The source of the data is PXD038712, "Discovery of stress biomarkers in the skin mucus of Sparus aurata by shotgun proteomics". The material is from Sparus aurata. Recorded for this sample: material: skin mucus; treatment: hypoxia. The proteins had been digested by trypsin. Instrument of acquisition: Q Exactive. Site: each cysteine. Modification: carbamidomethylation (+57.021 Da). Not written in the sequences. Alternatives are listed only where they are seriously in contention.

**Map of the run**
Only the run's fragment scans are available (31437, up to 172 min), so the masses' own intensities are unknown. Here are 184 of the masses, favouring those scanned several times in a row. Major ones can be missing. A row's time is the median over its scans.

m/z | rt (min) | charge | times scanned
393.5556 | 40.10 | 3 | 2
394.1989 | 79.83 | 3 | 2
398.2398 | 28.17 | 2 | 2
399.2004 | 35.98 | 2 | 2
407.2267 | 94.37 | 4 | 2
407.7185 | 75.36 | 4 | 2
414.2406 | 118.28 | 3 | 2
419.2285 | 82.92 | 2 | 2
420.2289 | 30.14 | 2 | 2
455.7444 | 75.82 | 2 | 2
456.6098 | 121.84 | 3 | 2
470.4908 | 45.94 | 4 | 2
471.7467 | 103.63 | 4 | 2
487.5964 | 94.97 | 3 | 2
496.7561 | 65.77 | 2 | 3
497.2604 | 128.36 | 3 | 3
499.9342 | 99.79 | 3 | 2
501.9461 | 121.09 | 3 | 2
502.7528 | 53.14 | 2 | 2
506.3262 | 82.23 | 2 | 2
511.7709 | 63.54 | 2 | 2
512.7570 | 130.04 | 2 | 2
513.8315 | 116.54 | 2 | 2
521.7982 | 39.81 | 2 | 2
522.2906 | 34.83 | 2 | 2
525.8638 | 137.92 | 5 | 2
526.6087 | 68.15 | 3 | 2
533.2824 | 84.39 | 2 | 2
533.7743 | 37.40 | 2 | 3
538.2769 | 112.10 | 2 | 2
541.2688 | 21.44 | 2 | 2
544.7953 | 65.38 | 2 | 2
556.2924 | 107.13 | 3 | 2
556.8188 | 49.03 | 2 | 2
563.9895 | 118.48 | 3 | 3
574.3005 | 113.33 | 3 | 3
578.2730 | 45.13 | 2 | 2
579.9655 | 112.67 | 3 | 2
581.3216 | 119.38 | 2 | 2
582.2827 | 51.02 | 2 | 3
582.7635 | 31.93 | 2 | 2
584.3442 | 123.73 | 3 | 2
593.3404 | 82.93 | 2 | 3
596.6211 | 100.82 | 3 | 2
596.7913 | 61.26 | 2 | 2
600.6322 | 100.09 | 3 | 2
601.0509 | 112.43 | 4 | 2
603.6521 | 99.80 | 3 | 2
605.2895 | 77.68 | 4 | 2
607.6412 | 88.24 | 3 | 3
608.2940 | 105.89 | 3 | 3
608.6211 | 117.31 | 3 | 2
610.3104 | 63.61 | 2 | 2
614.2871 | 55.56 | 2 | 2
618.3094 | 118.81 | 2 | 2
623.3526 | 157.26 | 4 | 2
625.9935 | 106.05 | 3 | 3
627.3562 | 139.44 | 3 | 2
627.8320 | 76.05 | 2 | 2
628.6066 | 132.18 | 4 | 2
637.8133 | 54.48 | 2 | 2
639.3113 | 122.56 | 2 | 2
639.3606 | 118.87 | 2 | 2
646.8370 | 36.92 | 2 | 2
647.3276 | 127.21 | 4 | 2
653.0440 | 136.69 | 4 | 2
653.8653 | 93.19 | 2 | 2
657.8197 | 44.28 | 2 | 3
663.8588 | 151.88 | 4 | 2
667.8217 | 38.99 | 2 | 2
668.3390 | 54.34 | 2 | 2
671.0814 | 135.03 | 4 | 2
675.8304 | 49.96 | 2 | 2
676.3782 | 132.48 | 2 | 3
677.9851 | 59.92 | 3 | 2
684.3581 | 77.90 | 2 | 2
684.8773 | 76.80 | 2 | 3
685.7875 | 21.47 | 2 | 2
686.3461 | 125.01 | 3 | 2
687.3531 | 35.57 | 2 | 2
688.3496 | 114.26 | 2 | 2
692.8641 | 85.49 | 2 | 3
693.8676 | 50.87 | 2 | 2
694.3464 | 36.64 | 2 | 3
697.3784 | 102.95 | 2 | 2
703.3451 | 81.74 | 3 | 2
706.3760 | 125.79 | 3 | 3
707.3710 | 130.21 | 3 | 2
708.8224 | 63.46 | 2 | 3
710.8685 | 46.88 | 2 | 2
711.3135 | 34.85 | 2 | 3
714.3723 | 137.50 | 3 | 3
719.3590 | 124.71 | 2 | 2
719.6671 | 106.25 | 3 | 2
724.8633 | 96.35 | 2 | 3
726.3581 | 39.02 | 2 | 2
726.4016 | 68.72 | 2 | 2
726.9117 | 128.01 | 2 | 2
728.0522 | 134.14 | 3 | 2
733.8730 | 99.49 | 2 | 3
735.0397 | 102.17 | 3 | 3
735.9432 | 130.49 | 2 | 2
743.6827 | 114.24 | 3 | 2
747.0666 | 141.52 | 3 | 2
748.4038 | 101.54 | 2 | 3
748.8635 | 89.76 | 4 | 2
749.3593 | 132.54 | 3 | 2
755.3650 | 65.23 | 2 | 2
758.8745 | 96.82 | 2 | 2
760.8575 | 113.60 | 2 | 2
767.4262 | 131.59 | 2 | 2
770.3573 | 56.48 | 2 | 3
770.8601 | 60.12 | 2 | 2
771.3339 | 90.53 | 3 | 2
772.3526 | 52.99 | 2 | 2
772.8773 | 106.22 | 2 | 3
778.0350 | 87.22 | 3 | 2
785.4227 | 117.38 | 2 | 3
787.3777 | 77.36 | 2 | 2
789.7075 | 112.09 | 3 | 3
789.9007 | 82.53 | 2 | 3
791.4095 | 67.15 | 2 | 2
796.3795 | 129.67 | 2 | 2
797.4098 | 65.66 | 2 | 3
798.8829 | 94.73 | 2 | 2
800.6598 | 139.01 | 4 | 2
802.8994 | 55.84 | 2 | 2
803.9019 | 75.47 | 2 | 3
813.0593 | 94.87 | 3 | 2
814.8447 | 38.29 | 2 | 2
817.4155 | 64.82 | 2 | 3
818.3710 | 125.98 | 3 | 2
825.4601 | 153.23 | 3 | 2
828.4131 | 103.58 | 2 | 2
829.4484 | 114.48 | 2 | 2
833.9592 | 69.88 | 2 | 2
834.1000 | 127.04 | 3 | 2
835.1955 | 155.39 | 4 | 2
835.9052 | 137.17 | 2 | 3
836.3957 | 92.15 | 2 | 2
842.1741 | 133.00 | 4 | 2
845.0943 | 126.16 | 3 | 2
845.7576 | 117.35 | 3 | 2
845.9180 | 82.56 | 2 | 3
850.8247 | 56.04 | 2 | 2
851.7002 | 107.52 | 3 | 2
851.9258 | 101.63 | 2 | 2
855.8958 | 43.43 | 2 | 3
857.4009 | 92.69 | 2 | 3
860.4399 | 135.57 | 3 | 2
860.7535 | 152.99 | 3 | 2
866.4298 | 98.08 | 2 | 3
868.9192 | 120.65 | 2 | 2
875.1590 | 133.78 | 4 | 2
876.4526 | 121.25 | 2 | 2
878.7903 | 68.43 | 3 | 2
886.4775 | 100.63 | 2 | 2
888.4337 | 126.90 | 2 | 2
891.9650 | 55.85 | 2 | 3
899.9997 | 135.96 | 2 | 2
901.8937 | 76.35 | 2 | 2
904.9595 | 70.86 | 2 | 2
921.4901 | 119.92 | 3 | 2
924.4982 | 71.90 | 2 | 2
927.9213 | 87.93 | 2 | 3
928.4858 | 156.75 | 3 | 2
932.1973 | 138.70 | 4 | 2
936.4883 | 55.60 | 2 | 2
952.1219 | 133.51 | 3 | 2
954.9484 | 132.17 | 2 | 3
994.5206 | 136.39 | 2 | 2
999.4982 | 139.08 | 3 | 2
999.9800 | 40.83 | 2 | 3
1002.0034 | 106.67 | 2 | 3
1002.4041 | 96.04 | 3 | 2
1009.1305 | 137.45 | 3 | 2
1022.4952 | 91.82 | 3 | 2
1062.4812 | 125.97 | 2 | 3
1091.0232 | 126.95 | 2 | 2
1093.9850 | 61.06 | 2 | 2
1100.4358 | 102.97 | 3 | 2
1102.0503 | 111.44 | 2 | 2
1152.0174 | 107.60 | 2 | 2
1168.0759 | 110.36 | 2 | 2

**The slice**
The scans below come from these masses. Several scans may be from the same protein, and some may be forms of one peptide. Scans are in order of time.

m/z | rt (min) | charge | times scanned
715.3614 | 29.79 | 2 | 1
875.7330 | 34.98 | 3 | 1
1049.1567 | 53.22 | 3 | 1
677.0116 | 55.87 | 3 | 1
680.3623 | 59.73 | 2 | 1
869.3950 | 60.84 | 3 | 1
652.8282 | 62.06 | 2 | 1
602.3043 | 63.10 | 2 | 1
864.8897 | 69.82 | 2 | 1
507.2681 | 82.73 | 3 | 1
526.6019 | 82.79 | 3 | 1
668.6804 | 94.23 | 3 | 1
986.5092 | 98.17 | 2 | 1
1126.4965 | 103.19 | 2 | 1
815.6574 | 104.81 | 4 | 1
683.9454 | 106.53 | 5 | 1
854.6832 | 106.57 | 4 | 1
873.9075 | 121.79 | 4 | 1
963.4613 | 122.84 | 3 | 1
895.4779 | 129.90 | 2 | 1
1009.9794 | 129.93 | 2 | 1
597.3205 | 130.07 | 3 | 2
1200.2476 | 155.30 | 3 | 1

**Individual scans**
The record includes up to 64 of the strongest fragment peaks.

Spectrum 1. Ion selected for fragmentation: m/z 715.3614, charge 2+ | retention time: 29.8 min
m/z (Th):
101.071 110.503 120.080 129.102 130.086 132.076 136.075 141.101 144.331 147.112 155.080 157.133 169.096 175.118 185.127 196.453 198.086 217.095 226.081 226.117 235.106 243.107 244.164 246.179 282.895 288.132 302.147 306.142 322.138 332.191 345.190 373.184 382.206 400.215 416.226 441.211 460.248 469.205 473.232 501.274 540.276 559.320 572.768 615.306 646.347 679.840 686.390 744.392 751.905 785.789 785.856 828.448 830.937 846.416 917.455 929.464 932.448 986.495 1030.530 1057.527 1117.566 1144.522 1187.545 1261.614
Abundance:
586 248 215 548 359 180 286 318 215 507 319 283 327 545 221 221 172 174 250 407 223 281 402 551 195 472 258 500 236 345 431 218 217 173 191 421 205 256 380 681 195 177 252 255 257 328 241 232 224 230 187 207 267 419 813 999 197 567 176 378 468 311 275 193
Identified fragments: 147.112 is y1, 332.191 is y3, 460.248 is y4, 559.320 is y5, 744.392 is y7, 929.464 is y9, 986.495 is y10, 1057.527 is y11, 1261.614 is y13, 679.840 is y14(2+), 169.096 is b2, 226.117 is b3, 373.184 is b4, 129.102 is y1-H2O, 130.086 is y1-NH3, 141.101 is a2, 345.190 is a4, 243.107 is internal-GGQ, 302.147 is internal-PGF, 101.071 is immonium Q, 120.080 is immonium F
Call: APGFAGGQGQVQGQK
Chance of being right: 99%
Source protein: Ras-responsive element-binding protein 1 (RREB1, A0A671WQ15)

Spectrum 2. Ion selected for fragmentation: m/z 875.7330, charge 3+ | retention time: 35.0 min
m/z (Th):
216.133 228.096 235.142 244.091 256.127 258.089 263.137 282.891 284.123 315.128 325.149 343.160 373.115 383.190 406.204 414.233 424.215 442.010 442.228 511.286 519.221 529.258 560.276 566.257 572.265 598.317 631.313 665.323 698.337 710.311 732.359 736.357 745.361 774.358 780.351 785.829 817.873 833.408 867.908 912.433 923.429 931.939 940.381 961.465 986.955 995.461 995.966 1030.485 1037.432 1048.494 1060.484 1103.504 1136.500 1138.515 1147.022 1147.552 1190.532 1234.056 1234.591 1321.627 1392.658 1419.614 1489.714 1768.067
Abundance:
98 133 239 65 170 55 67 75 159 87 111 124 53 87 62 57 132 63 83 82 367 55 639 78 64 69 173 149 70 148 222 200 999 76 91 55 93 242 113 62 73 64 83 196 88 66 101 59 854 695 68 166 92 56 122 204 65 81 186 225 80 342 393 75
Identified fragments: 566.257 is y5, 665.323 is y6, 780.351 is y7, 940.381 is y8, 1037.432 is y9, 519.221 is y9(2+), 1136.500 is y10, 1419.614 is y13, 710.311 is y13(2+), 774.358 is y14(2+), 817.873 is y15(2+), 995.461 is y18(2+), 1103.504 is y20(2+), 1147.022 is y21(2+), 1190.532 is y22(2+), 1234.056 is y23(2+), 986.955 is y18-NH3(2+), 1138.515 is y21-NH3(2+), 228.096 is b3-H2O, 315.128 is b4-H2O, 284.123 is internal-PGE, 373.115 is internal-PCD, 383.190 is internal-PGEV, 995.966 is y18(2+) iso1
Call: ASSSSSEQQVSKPGEVPCDVCTGTK
Chance of being right: 99%
Source protein: a variant or close relative of E3 ubiquitin-protein ligase TRIM39-like (LOC115586077, A0A671UEK1)

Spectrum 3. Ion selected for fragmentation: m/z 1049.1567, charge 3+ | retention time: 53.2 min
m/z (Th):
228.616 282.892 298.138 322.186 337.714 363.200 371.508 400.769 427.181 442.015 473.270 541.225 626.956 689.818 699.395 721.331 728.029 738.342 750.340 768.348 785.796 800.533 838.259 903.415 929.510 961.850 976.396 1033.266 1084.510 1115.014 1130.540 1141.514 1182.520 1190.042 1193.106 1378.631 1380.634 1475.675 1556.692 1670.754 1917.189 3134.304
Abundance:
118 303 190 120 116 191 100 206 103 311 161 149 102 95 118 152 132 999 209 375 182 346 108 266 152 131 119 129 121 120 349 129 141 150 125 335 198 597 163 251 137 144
Identified fragments: 1378.631 is y13, 689.818 is y13(2+), 1475.675 is y14, 738.342 is y14(2+), 322.186 is b3, 768.348 is b7, 1130.540 is b11, 1670.754 is b16, 721.331 is y7-H2O, 750.340 is b7-H2O, 298.138 is internal-PAE, 363.200 is internal-PPPA, 427.181 is internal-PAEE, 541.225 is internal-PAEEN
Call: AHLSEETPPPAPAEENPPVNEEATESSSTK
Chance of being right: 60%
Other possibilities: none of these (confidence 40%)
Source protein: Ras-responsive element-binding protein 1 (RREB1, A0A671WQ15), if the peptide is right

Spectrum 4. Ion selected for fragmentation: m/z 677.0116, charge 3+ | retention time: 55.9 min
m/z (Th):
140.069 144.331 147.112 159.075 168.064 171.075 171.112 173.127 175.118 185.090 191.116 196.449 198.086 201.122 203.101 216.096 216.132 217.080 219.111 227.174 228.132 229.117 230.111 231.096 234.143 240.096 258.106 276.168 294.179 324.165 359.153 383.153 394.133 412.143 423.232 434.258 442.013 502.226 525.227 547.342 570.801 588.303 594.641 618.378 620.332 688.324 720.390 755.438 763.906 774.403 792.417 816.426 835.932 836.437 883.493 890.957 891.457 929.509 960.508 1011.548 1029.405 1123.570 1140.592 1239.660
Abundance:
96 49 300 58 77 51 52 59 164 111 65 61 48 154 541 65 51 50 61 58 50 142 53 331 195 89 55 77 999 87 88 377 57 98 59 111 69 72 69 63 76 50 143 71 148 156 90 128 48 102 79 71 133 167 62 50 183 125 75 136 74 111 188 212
Identified fragments: 147.112 is y1, 234.143 is y2, 434.258 is y4, 547.342 is y5, 618.378 is y6, 755.438 is y7, 883.493 is y8, 1011.548 is y9, 1140.592 is y10, 570.801 is y10(2+), 1239.660 is y11, 620.332 is y11(2+), 720.390 is y13(2+), 763.906 is y14(2+), 792.417 is y15(2+), 835.932 is y16(2+), 231.096 is b2, 359.153 is b3, 216.132 is y2-H2O, 1123.570 is y10-NH3, 890.957 is y17-H2O(2+), 891.457 is y17-NH3(2+), 203.101 is a2, 173.127 is internal-SI-CO, 198.086 is internal-QS-H2O, 201.122 is internal-SI, 216.096 is internal-QS, 229.117 is internal-VE, 230.111 is internal-EQ-CO, 240.096 is internal-EQ-H2O, 258.106 is internal-EQ, 836.437 is y16(2+) iso1
Call: TEQSGSSIVEQQHALSLSK
Chance of being right: 99%
Source protein: Ras-responsive element-binding protein 1 (RREB1, A0A671WQ15)

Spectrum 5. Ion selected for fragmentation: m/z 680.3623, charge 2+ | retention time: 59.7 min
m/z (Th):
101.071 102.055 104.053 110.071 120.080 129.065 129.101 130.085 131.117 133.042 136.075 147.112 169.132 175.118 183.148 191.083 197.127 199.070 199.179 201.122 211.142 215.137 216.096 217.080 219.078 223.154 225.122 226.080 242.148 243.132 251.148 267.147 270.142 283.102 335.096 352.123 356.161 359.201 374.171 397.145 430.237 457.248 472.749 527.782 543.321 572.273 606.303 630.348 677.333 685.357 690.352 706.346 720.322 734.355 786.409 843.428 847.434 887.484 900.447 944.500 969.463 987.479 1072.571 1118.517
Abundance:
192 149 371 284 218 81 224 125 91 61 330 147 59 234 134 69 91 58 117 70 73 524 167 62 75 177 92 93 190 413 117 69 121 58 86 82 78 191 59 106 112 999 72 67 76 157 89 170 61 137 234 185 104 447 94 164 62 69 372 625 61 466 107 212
Identified fragments: 175.118 is y1, 359.201 is y3, 430.237 is y4, 543.321 is y5, 630.348 is y6, 887.484 is y9, 944.500 is y10, 472.749 is y10(2+), 1072.571 is y11, 527.782 is y11-H2O(2+), 270.142 is b3-H2O, 101.071 is immonium Q
Call: SSLQGGSLSLAPSR
Chance of being right: 99%
Source protein: WAPL cohesin release factor (WAPL, A0A671Y506)

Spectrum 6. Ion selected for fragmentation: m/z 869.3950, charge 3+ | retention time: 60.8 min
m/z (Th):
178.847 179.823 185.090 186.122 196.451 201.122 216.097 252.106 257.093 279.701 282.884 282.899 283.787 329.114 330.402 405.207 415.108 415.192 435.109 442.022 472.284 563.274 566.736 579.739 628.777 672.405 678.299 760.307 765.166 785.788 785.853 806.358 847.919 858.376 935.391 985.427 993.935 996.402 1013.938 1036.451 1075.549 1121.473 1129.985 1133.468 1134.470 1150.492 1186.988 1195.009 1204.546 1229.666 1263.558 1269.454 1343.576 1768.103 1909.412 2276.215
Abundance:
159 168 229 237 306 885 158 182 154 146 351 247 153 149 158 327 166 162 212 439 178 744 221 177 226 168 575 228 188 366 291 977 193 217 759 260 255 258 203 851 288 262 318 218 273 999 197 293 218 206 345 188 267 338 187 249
Identified fragments: 563.274 is y5, 678.299 is y6, 806.358 is y7, 935.391 is y8, 1036.451 is y9, 1150.492 is y10, 1263.558 is y11, 993.935 is y18(2+), 1129.985 is y21(2+), 201.122 is b2, 405.207 is b4, 1343.576 is b13, 785.853 is b15(2+), 1133.468 is y10-NH3, 566.736 is y10-H2O(2+), 985.427 is y18-NH3(2+), 1121.473 is y21-NH3(2+), 1195.009 is y22-NH3(2+), 1013.938 is b19-NH3(2+), 185.090 is internal-SP, 216.097 is internal-QS, 1134.470 is y10-NH3 iso1
Call: SLFGQSPHSSNSNLNTEQDSATER
Chance of being right: 90%
Source protein: Si:ch211-152p11.4 (si:ch211-152p11.4, A0A671UKQ5)

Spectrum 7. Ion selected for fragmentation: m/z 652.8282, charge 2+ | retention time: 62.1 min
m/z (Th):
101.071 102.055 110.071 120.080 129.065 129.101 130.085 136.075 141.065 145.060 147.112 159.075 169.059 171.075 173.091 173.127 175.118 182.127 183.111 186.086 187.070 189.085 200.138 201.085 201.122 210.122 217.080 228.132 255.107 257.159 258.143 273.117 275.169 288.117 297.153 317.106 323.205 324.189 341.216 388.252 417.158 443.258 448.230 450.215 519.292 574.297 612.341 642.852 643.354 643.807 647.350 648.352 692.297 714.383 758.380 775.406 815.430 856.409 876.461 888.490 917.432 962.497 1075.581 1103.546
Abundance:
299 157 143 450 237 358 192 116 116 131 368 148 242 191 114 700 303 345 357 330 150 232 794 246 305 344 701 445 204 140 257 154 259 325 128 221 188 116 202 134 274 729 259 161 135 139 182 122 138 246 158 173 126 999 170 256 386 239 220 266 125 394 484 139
Identified fragments: 147.112 is y1, 275.169 is y2, 388.252 is y3, 519.292 is y4, 647.350 is y5, 775.406 is y6, 888.490 is y7, 217.080 is b2, 288.117 is b3, 417.158 is b4, 129.101 is y1-H2O, 130.085 is y1-NH3, 257.159 is y2-H2O, 258.143 is y2-NH3, 758.380 is y6-NH3, 189.085 is a2, 101.071 is immonium Q, 102.055 is immonium E
Call: TDAEIQQMIQK
Chance of being right: 99%
Source protein: E3 ubiquitin-protein ligase TRIM39-like (LOC115586077, A0A671UEK1)
Looks chimeric with: QVLFTPATQAAR [z=2] - 175.118 is y1, 228.132 is b2, 341.216 is b3, 714.383 is y7, 815.430 is y8, 962.497 is y9, 1075.581 is y10

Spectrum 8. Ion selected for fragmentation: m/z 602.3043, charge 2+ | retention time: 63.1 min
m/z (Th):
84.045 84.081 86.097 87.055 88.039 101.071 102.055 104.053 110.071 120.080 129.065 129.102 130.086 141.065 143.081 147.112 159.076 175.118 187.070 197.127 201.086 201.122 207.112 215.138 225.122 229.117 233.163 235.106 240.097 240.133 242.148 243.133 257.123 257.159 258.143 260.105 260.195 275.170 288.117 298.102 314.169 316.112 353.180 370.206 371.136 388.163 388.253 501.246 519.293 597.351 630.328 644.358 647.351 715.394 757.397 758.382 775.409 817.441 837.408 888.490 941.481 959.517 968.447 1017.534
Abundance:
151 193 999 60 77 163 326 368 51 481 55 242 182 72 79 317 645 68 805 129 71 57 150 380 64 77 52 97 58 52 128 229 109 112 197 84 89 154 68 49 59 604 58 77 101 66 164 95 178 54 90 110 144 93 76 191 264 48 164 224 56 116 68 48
Against scan 7, this peptide measures about 101.05 Da lighter. Recurring here: scan 7's y1, y2, y3, y4, y5, y6 and y7. Moved by the same mass: scan 7's b3 to 187.070 (b2 here), b4 to 316.112 (b3 here).
Identified fragments: 147.112 is y1, 275.170 is y2, 388.253 is y3, 519.293 is y4, 647.351 is y5, 775.409 is y6, 888.490 is y7, 1017.534 is y8, 187.070 is b2, 316.112 is b3, 129.102 is y1-H2O, 130.086 is y1-NH3, 257.159 is y2-H2O, 258.143 is y2-NH3, 630.328 is y5-NH3, 758.382 is y6-NH3, 298.102 is b3-H2O, 88.039 is a1, 159.076 is a2, 288.117 is a3, 201.086 is internal-AE, 215.138 is internal-EI-CO, 225.122 is internal-EI-H2O, 242.148 is internal-IQ, 243.133 is internal-EI, 257.123 is internal-QQ, 260.105 is internal-QM, 314.169 is internal-AEI, 370.206 is internal-IQQ, 388.163 is internal-QQM, 501.246 is internal-IQQM, 84.045 is immonium E-H2O, 84.081 is immonium K-NH3, 86.097 is immonium L/I, 101.071 is immonium Q, 102.055 is immonium E, 104.053 is immonium M
Call: DAEIQQMIQK
Chance of being right: 99%
Source protein: E3 ubiquitin-protein ligase TRIM39-like (LOC115586077, A0A671UEK1)

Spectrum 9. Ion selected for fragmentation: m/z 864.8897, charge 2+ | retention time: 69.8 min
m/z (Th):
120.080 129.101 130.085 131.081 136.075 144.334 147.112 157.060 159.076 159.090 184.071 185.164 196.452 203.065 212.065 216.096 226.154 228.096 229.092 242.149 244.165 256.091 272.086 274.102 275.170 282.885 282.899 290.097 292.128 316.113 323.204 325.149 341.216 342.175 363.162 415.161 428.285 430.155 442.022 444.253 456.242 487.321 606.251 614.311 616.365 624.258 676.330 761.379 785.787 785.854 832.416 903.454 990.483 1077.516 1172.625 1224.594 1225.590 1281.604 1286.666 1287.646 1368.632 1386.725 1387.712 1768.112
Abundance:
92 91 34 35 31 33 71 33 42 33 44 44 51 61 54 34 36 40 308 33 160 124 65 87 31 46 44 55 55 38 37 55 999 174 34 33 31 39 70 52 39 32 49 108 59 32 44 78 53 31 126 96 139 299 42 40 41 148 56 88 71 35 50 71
Identified fragments: 147.112 is y1, 244.165 is y2, 341.216 is y3, 456.242 is y4, 614.311 is y6, 761.379 is y7, 832.416 is y8, 903.454 is y9, 990.483 is y10, 1077.516 is y11, 1224.594 is y12, 1281.604 is y13, 1368.632 is y14, 785.854 is y16(2+), 159.076 is b2, 274.102 is b3, 129.101 is y1-H2O, 130.085 is y1-NH3, 226.154 is y2-H2O, 323.204 is y3-H2O, 256.091 is b3-H2O, 430.155 is b5-H2O, 131.081 is a2, 203.065 is internal-SD, 272.086 is internal-SDS-H2O, 290.097 is internal-SDS, 292.128 is internal-SGF, 120.080 is immonium F, 1225.590 is y12 iso1
Call: ASDSSGFSSAAFGTDPPK
Chance of being right: 99%
Source protein: WAPL cohesin release factor (WAPL, A0A671Y506)

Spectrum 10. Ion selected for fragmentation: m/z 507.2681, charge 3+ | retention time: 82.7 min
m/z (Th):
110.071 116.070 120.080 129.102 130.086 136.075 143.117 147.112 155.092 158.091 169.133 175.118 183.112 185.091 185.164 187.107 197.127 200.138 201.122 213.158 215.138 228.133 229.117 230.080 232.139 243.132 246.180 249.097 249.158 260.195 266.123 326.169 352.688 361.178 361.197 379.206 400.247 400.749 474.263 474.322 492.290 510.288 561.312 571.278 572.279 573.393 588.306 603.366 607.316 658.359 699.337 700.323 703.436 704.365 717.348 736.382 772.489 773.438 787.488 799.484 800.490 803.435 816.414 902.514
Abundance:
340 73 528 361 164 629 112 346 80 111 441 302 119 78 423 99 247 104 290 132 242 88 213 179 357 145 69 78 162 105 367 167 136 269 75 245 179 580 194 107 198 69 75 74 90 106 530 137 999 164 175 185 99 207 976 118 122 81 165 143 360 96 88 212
Identified fragments: 175.118 is y1, 232.139 is y2, 361.178 is y3, 474.263 is y4, 588.306 is y5, 717.348 is y6, 816.414 is y7, 266.123 is b2, 379.206 is b3, 492.290 is b4, 607.316 is b5, 704.365 is b6, 352.688 is b6(2+), 803.435 is b7, 158.091 is y1-NH3, 571.278 is y5-NH3, 699.337 is y6-H2O, 700.323 is y6-NH3, 249.097 is b2-NH3, 361.197 is b3-H2O, 169.133 is internal-PV-CO, 197.127 is internal-PV, 200.138 is internal-NL-CO, 201.122 is internal-ID-CO, 215.138 is internal-LE-CO, 228.133 is internal-NL, 229.117 is internal-ID, 243.132 is internal-LE, 326.169 is internal-IDP, 110.071 is immonium H
Call: HQLIDPVENLEGR
Chance of being right: 99%
Source protein: a variant or close relative of E3 ubiquitin-protein ligase TRIM39-like (LOC115586077, A0A671UEK1)

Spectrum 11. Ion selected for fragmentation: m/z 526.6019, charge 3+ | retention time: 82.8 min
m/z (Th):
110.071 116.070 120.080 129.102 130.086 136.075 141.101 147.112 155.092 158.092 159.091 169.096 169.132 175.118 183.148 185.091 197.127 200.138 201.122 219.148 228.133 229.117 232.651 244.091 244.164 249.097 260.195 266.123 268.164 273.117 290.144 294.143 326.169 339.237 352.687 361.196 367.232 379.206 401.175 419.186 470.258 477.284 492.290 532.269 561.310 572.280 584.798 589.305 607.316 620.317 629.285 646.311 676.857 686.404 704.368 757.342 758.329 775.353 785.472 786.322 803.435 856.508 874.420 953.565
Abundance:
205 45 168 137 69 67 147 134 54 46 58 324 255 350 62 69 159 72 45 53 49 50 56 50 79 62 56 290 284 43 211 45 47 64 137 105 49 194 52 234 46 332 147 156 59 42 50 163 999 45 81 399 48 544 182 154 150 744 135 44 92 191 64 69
Identified fragments: 175.118 is y1, 290.144 is y2, 419.186 is y3, 532.269 is y4, 646.311 is y5, 775.353 is y6, 874.420 is y7, 266.123 is b2, 379.206 is b3, 492.290 is b4, 607.316 is b5, 704.368 is b6, 352.687 is b6(2+), 803.435 is b7, 158.092 is y1-NH3, 273.117 is y2-NH3, 401.175 is y3-H2O, 629.285 is y5-NH3, 757.342 is y6-H2O, 758.329 is y6-NH3, 249.097 is b2-NH3, 361.196 is b3-H2O, 589.305 is b5-H2O, 169.132 is internal-PV-CO, 197.127 is internal-PV, 200.138 is internal-NL-CO, 201.122 is internal-ID-CO, 228.133 is internal-NL, 229.117 is internal-ID, 244.091 is internal-EN, 326.169 is internal-IDP, 470.258 is internal-QLID, 110.071 is immonium H
Call: HQLIDPVENLEDR
Chance of being right: 99%
Source protein: E3 ubiquitin-protein ligase TRIM39-like (LOC115586077, A0A671UEK1)

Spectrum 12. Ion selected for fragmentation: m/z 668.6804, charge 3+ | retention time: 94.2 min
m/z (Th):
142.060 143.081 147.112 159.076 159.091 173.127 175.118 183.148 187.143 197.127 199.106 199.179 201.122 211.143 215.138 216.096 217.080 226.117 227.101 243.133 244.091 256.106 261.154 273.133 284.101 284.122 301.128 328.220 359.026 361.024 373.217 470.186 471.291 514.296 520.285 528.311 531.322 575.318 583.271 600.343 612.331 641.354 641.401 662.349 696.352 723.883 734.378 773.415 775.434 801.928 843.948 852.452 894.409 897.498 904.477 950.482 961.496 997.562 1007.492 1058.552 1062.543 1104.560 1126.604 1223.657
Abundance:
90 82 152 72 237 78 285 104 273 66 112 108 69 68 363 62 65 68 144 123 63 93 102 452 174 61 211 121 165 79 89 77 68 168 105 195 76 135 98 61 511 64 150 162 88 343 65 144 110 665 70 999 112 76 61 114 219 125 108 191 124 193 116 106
Identified fragments: 175.118 is y1, 531.322 is y5, 1104.560 is y10, 723.883 is y13(2+), 773.415 is y14(2+), 801.928 is y15(2+), 852.452 is y16(2+), 301.128 is b2, 514.296 is y5-NH3, 284.101 is b2-NH3, 273.133 is a2, 159.091 is immonium W
Call: NWTGVSVRPPSYEGTVVR
Chance of being right: 90%
Source protein: a variant or close relative of E3 ubiquitin-protein ligase TRIM39-like (LOC115586077, A0A671UEK1)
Looks chimeric with: GAFTGEISPAM[Oxidation]IK [z=2] - 147.112 is y1, 575.318 is y5, 662.349 is y6, 775.434 is y7, 904.477 is y8, 961.496 is y9, 1062.543 is y10

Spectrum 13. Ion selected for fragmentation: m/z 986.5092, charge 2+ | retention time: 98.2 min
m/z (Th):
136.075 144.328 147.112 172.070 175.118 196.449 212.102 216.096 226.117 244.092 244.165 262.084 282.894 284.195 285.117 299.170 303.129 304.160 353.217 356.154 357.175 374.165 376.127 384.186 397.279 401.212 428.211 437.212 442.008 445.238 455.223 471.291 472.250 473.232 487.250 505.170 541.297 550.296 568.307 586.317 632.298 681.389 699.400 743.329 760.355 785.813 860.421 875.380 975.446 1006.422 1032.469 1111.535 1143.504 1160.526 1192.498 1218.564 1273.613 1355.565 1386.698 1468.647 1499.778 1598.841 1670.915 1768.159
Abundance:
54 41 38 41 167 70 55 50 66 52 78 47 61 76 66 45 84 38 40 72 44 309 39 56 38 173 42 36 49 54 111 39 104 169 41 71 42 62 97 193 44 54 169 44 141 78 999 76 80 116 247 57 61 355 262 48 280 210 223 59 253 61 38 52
Identified fragments: 175.118 is y1, 304.160 is y2, 401.212 is y3, 472.250 is y4, 860.421 is y7, 975.446 is y8, 1032.469 is y9, 1160.526 is y10, 1273.613 is y11, 1386.698 is y12, 1499.778 is y13, 1598.841 is y14, 303.129 is b3, 374.165 is b4, 473.232 is b5, 586.317 is b6, 699.400 is b7, 384.186 is y3-NH3, 1143.504 is y10-NH3, 285.117 is b3-H2O, 356.154 is b4-H2O, 455.223 is b5-H2O, 568.307 is b6-H2O, 681.389 is b7-H2O, 445.238 is a5, 216.096 is internal-SQ, 284.195 is internal-AVL, 299.170 is internal-QAV, 397.279 is internal-AVLL, 136.075 is immonium Y
Call: SSQAVLLIQGDPYQAPER
Chance of being right: 99%
Source protein: Tyrosine-protein phosphatase non-receptor type 23 (PTPN23, A0A671VJB7)

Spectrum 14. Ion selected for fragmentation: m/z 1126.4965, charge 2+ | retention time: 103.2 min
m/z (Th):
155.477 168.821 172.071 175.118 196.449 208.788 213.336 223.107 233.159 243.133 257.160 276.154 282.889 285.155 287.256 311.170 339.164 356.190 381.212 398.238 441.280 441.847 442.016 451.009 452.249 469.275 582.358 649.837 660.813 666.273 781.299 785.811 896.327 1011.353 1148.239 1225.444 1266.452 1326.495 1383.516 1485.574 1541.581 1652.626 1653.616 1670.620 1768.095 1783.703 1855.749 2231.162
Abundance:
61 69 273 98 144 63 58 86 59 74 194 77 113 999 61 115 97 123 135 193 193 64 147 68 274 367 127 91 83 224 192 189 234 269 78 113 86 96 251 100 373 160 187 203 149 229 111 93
Identified fragments: 276.154 is y2, 666.273 is y6, 781.299 is y7, 896.327 is y8, 1011.353 is y9, 1225.444 is y11, 1326.495 is y12, 1383.516 is y13, 1541.581 is y15, 1670.620 is y16, 1783.703 is y17, 172.071 is b2, 285.155 is b3, 398.238 is b4, 469.275 is b5, 582.358 is b6, 1652.626 is y16-H2O, 381.212 is b4-NH3, 452.249 is b5-NH3, 257.160 is a3, 441.280 is a5, 243.133 is internal-IE, 1653.616 is y16-H2O iso1
Call: NGILAIEGTGTDVDDDMSGDEK
Chance of being right: 99%
Source protein: ubiquitinyl hydrolase 1 (USP9X, A0A671XZ45)

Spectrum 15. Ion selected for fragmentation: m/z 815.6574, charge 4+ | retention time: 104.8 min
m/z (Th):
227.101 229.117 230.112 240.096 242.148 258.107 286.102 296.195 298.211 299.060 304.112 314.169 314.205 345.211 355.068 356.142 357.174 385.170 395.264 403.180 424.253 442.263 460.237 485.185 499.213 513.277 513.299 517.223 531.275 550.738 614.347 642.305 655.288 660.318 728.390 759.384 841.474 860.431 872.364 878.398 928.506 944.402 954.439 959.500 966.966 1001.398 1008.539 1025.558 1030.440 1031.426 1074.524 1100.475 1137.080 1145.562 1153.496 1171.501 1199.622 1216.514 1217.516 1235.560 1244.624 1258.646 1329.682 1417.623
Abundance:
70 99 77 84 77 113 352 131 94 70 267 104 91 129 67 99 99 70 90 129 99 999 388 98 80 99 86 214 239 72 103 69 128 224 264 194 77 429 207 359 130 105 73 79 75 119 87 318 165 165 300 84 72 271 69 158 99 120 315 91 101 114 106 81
Identified fragments: 345.211 is y3, 442.263 is y4, 513.299 is y5, 614.347 is y6, 728.390 is y7, 841.474 is y8, 928.506 is y9, 1025.558 is y10, 513.277 is y10(2+), 1199.622 is y12, 304.112 is b3, 403.180 is b4, 966.966 is b17(2+), 424.253 is y4-H2O, 1008.539 is y10-NH3, 286.102 is b3-H2O, 385.170 is b4-H2O, 357.174 is internal-VEQ
Call: SSEVEQLSQSEDHLHLLQSSPSLNTAPPTK
Chance of being right: 90%
Source protein: a variant or close relative of E3 ubiquitin-protein ligase TRIM39-like (LOC115586077, A0A671UEK1)

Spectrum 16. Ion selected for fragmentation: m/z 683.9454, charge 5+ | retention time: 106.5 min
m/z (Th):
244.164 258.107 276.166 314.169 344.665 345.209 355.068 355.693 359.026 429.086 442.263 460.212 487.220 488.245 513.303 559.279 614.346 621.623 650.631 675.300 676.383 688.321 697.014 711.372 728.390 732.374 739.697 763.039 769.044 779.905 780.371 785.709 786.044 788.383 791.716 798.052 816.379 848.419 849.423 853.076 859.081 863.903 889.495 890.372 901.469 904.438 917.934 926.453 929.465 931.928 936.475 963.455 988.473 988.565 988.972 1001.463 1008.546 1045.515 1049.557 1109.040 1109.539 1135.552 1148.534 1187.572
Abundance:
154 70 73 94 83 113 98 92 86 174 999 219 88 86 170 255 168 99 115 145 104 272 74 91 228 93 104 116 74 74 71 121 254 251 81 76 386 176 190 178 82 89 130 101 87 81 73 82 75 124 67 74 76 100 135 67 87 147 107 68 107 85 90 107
Relative to scan 15, the neutral mass is about 156.09 Da heavier. The peaks in common include scan 15's y3, y4, y5, y6 and y7. Shifted by that mass: scan 15's b3 to 460.212 (b4 here), b4 to 559.279 (b5 here).
Identified fragments: 345.209 is y3, 442.263 is y4, 513.303 is y5, 614.346 is y6, 728.390 is y7, 460.212 is b4, 559.279 is b5, 688.321 is b6, 344.665 is b6(2+), 816.379 is b7, 929.465 is b8, 931.928 is b16(2+), 621.623 is b16(3+), 988.473 is b17(2+), 697.014 is b18(3+), 1109.040 is b19(2+), 739.697 is b19(3+), 859.081 is b23(3+), 355.693 is y7-H2O(2+), 1187.572 is b21-NH3(2+), 788.383 is a7, 901.469 is a8, 258.107 is internal-EQ, 988.972 is b17(2+) iso1, 1109.539 is b19(2+) iso1
Call: RSSEVEQLSQSEDHLHLLQSSPSLNTAPPTK
Chance of being right: 99%
Source protein: a variant or close relative of E3 ubiquitin-protein ligase TRIM39-like (LOC115586077, A0A671UEK1)

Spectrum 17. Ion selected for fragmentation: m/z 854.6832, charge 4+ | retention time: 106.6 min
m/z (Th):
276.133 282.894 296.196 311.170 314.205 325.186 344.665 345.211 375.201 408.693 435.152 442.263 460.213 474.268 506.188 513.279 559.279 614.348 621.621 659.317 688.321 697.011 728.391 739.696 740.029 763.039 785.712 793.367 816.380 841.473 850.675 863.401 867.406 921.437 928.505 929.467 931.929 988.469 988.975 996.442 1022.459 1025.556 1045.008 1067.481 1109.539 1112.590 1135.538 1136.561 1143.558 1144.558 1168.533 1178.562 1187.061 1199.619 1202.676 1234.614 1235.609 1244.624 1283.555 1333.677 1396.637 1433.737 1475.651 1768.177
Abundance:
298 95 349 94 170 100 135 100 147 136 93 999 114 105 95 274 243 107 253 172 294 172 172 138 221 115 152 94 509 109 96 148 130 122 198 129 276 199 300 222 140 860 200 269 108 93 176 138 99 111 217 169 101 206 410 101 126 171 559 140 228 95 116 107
The same neutral mass as scan 16, at another charge and at about the same time. The peaks in common include scan 16's b16(3+), b17(2+), b18(3+), b19(3+), y3, y4, y6 and y7.
Identified fragments: 345.211 is y3, 442.263 is y4, 614.348 is y6, 728.391 is y7, 841.473 is y8, 928.505 is y9, 1025.556 is y10, 513.279 is y10(2+), 1112.590 is y11, 1199.619 is y12, 460.213 is b4, 559.279 is b5, 688.321 is b6, 344.665 is b6(2+), 816.380 is b7, 408.693 is b7(2+), 929.467 is b8, 1144.558 is b10, 1475.651 is b13, 863.401 is b15(2+), 931.929 is b16(2+), 621.621 is b16(3+), 988.469 is b17(2+), 659.317 is b17(3+), 1045.008 is b18(2+), 697.011 is b18(3+), 739.696 is b19(3+), 1143.558 is b20-H2O(2+), 1187.061 is b21-H2O(2+), 740.029 is b19(3+) iso1, 988.975 is b17(2+) iso1
Call: RSSEVEQLSQSEDHLHLLQSSPSLNTAPPTK
Chance of being right: 99%
Source protein: a variant or close relative of E3 ubiquitin-protein ligase TRIM39-like (LOC115586077, A0A671UEK1)
Looks chimeric with: VTLLDTAEYEGEIEK [z=2] - 314.205 is b3, 867.406 is y7, 996.442 is y8, 1067.481 is y9, 1135.538 is b10, 1168.533 is y10, 1283.555 is y11, 1396.637 is y12

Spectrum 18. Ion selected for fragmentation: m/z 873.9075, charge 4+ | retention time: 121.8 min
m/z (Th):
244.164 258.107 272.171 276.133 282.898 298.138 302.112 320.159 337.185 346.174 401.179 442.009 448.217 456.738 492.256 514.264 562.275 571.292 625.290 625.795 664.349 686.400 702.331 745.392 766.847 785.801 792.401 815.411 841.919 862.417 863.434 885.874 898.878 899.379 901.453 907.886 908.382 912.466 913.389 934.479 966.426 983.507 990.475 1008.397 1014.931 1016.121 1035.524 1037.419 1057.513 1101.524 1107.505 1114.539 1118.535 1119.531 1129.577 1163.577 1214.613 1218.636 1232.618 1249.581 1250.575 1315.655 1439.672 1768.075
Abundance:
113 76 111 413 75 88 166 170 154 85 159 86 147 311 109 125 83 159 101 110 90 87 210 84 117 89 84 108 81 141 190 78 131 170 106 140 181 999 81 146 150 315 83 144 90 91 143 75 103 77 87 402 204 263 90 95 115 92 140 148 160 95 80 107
Identified fragments: 571.292 is y5, 702.331 is y6, 815.411 is y7, 912.466 is y8, 456.738 is y8(2+), 983.507 is y9, 492.256 is y9(2+), 1114.539 is y10, 1107.505 is y29(3+), 320.159 is b3, 448.217 is b4
Call: TAFQPEETSTQEFHVDETTTVMAPLMTHTGR
Chance of being right: 90%
Source protein: Angiotensinogen (AGT, A0A671TR53)
Looks chimeric with: WDVLIQQATQCLNR [z=2] - 302.112 is b2, 401.179 is b3, 514.264 is b4, 562.275 is y4, 862.417 is y7, 990.475 is y8, 1118.535 is y9

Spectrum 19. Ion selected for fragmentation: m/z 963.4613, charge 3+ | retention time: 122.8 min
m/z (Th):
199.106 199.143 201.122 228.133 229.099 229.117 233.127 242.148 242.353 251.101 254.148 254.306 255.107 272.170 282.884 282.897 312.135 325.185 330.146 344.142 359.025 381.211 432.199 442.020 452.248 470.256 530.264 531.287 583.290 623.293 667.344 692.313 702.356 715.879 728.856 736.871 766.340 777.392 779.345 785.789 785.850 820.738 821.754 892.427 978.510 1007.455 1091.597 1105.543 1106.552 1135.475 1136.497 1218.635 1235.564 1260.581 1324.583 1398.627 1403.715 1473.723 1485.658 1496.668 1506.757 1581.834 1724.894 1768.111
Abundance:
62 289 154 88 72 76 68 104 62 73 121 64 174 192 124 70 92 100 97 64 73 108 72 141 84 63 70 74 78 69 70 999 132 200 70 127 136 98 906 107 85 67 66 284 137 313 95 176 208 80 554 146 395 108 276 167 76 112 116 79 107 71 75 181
Identified fragments: 272.170 is y2, 432.199 is y3, 692.313 is y5, 779.345 is y6, 892.427 is y7, 1007.455 is y8, 1136.497 is y9, 1235.564 is y10, 1398.627 is y11, 1485.658 is y12, 199.143 is b2, 1105.543 is b10, 1218.635 is b11, 1403.715 is b13, 702.356 is b13(2+), 1473.723 is b14-NH3, 736.871 is b14-H2O(2+), 201.122 is internal-LS, 228.133 is internal-IN, 229.117 is internal-VE, 242.148 is internal-LQ, 251.101 is internal-SY, 344.142 is internal-VED, 1106.552 is b10 iso1
Call: VVLQSGKDDYINASYVEDLSPYCPR
Chance of being right: 99%
Source protein: Tyrosine-protein phosphatase non-receptor type 23 (PTPN23, A0A671VJB7)

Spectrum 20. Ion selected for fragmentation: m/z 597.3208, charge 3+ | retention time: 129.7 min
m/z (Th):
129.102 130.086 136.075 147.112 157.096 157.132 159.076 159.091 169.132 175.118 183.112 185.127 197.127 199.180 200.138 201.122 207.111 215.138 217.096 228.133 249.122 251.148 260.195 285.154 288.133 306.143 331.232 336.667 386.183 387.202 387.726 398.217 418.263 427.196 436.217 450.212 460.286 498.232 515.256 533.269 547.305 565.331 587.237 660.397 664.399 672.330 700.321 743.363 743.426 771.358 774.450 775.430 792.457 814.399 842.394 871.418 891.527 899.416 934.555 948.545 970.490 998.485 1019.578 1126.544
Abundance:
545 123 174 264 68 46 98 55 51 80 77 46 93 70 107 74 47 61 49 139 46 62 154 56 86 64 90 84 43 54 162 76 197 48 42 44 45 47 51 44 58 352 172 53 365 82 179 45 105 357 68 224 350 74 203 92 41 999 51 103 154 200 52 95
Identified fragments: 147.112 is y1, 260.195 is y2, 331.232 is y3, 418.263 is y4, 565.331 is y5, 664.399 is y6, 792.457 is y7, 891.527 is y8, 948.545 is y9, 1019.578 is y10, 587.237 is b5, 700.321 is b6, 771.358 is b7, 386.183 is b7(2+), 842.394 is b8, 899.416 is b9, 450.212 is b9(2+), 998.485 is b10, 1126.544 is b11, 129.102 is y1-H2O, 130.086 is y1-NH3, 201.122 is y4-NH3(2+), 774.450 is y7-H2O, 775.430 is y7-NH3, 387.726 is y7-H2O(2+), 159.076 is a2, 672.330 is a6, 743.363 is a7, 814.399 is a8, 871.418 is a9, 970.490 is a10, 157.096 is internal-GV, 157.132 is internal-IA-CO, 185.127 is internal-IA, 200.138 is internal-VQ-CO, 228.133 is internal-VQ, 285.154 is internal-GVQ, 288.133 is internal-FSA-H2O, 306.143 is internal-FSA
Call: DADREIAAGVQVFSALK
Chance of being right: 99%
Source protein: E3 ubiquitin-protein ligase TRIM39-like (LOC115586077, A0A671UEK1)

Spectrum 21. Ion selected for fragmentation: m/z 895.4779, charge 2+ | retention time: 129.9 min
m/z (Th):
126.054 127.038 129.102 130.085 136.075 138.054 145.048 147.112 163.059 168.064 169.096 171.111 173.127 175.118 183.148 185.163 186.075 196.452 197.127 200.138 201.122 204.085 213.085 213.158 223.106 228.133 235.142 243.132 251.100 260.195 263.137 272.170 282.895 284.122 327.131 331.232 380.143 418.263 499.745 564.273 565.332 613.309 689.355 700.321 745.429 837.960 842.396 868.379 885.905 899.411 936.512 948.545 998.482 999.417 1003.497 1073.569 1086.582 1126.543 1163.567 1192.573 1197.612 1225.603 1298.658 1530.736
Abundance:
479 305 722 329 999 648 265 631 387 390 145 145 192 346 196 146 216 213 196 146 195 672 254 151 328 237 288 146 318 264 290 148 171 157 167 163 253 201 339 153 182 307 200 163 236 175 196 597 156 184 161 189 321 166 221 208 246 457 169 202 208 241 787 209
Same neutral mass as scan 20, in a different charge state and at about the same time. Shared peaks include scan 20's b10, b11, y1, y2, y3, y4, y5 and y9.
Identified fragments: 147.112 is y1, 260.195 is y2, 331.232 is y3, 418.263 is y4, 565.332 is y5, 948.545 is y9, 837.960 is y16(2+), 700.321 is b6, 842.396 is b8, 899.411 is b9, 998.482 is b10, 499.745 is b10(2+), 1126.543 is b11, 1225.603 is b12, 613.309 is b12(2+), 1530.736 is b15, 129.102 is y1-H2O, 130.085 is y1-NH3, 1197.612 is a12, 228.133 is internal-AGV
Call: DADREIAAGVQVFSALK
Chance of being right: 99%
Source protein: E3 ubiquitin-protein ligase TRIM39-like (LOC115586077, A0A671UEK1)

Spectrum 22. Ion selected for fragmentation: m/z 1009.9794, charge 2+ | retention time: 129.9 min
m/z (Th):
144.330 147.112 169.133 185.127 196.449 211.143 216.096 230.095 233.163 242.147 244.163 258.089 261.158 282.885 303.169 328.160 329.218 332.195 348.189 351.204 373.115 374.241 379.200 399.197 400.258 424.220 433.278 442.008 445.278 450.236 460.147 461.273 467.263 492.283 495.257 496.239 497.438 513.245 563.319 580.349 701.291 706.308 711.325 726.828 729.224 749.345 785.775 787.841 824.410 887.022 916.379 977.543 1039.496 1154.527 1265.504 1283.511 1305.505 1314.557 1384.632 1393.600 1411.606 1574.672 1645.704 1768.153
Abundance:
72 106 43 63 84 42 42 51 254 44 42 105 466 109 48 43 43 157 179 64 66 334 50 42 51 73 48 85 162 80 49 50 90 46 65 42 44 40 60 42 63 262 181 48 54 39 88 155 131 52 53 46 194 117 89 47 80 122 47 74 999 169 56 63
Identified fragments: 147.112 is y1, 496.239 is y4, 711.325 is y6, 824.410 is y7, 1039.496 is y10, 1154.527 is y11, 1314.557 is y12, 1411.606 is y13, 706.308 is y13(2+), 1574.672 is y14, 787.841 is y14(2+), 1645.704 is y15, 261.158 is b2, 374.241 is b3, 445.278 is b4, 1393.600 is y13-H2O, 233.163 is a2, 185.127 is internal-LA, 216.096 is internal-SQ, 230.095 is internal-PC-CO, 242.147 is internal-GAL, 258.089 is internal-PC, 332.195 is internal-FLA, 348.189 is internal-LAY, 373.115 is internal-PCD, 460.147 is internal-PCDS, 495.257 is internal-FLAY
Call: LFLAYPCDSGALSQSFDK
Chance of being right: 99%
Source protein: TBC1 domain family member 15 (TBC1D17, A0A671XIJ7)

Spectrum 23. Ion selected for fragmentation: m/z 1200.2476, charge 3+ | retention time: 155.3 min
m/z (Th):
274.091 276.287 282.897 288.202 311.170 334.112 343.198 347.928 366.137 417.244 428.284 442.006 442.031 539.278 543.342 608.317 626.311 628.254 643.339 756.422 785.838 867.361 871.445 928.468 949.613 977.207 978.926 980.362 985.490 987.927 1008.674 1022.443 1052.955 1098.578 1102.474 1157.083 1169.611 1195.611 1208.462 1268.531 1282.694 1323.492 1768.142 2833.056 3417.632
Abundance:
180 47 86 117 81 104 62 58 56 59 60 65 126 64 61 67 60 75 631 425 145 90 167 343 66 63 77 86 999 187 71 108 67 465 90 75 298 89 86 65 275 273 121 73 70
Identified fragments: 288.202 is y2, 417.244 is y3, 643.339 is y5, 756.422 is y6, 871.445 is y7, 928.468 is y8, 985.490 is y9, 1098.578 is y10, 1169.611 is y11, 1282.694 is y12, 980.362 is b10, 1208.462 is b12, 1323.492 is b13, 626.311 is y5-NH3, 628.254 is b7-H2O, 343.198 is internal-LSAA, 539.278 is internal-PELAQ
Call: ASDVDSACSSLDDPELAQLSAAILALGGDLPEELR
Chance of being right: 90%
Source protein: Tyrosine-protein phosphatase non-receptor type 23 (PTPN23, A0A671VJB7)

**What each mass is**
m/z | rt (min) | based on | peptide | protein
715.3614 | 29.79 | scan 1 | APGFAGGQGQVQGQK | RREB1
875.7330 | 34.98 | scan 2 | ASSSSSEQQVSKPGEVPCDVCTGTK | a variant or close relative of E3 ubiquitin-protein ligase TRIM39-like (A0A671UEK1)
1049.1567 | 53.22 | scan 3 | AHLSEETPPPAPAEENPPVNEEATESSSTK (uncertain) | RREB1, if the peptide is right
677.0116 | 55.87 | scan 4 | TEQSGSSIVEQQHALSLSK | RREB1
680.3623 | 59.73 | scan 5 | SSLQGGSLSLAPSR | WAPL
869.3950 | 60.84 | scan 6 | SLFGQSPHSSNSNLNTEQDSATER | si:ch211-152p11.4
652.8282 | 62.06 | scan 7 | TDAEIQQMIQK | E3 ubiquitin-protein ligase TRIM39-like (A0A671UEK1)
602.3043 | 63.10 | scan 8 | DAEIQQMIQK | E3 ubiquitin-protein ligase TRIM39-like (A0A671UEK1)
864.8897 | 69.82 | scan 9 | ASDSSGFSSAAFGTDPPK | WAPL
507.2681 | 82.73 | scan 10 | HQLIDPVENLEGR | a variant or close relative of E3 ubiquitin-protein ligase TRIM39-like (A0A671UEK1)
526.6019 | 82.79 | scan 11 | HQLIDPVENLEDR | E3 ubiquitin-protein ligase TRIM39-like (A0A671UEK1)
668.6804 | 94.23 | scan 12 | NWTGVSVRPPSYEGTVVR | a variant or close relative of E3 ubiquitin-protein ligase TRIM39-like (A0A671UEK1)
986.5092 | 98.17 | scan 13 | SSQAVLLIQGDPYQAPER | PTPN23
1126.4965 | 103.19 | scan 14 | NGILAIEGTGTDVDDDMSGDEK | USP9X
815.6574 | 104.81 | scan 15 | SSEVEQLSQSEDHLHLLQSSPSLNTAPPTK | a variant or close relative of E3 ubiquitin-protein ligase TRIM39-like (A0A671UEK1)
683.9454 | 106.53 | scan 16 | RSSEVEQLSQSEDHLHLLQSSPSLNTAPPTK | a variant or close relative of E3 ubiquitin-protein ligase TRIM39-like (A0A671UEK1)
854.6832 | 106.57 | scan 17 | RSSEVEQLSQSEDHLHLLQSSPSLNTAPPTK | a variant or close relative of E3 ubiquitin-protein ligase TRIM39-like (A0A671UEK1)
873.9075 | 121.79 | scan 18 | TAFQPEETSTQEFHVDETTTVMAPLMTHTGR | AGT
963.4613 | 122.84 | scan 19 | VVLQSGKDDYINASYVEDLSPYCPR | PTPN23
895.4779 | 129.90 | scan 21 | DADREIAAGVQVFSALK | E3 ubiquitin-protein ligase TRIM39-like (A0A671UEK1)
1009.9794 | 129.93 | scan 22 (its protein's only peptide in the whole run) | LFLAYPCDSGALSQSFDK | TBC1D17 (rests on one peptide)
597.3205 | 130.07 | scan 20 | DADREIAAGVQVFSALK | E3 ubiquitin-protein ligase TRIM39-like (A0A671UEK1)
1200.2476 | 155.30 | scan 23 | ASDVDSACSSLDDPELAQLSAAILALGGDLPEELR | PTPN23

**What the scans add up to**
- Scans 1 and 4: 2 peptides of Ras-responsive element-binding protein 1 (RREB1, A0A671WQ15). These scans cover residues 624-638 and 1060-1078 of its 1896 residues. Scan 3 may belong here too.
- Scans 2, 7, 8, 10, 11, 12, 15, 16, 17, 20 and 21: 9 peptides of E3 ubiquitin-protein ligase TRIM39-like (LOC115586077, A0A671UEK1) or of its close relatives.
- Scans 5 and 9: 2 peptides of WAPL cohesin release factor (WAPL, A0A671Y506). These scans cover residues 120-133 and 312-329 of its 1290 residues.
- Scans 13, 19 and 23: 3 peptides of Tyrosine-protein phosphatase non-receptor type 23 (PTPN23, A0A671VJB7). These scans cover residues 733-767, 1408-1425 and 1499-1523 of its 1940 residues.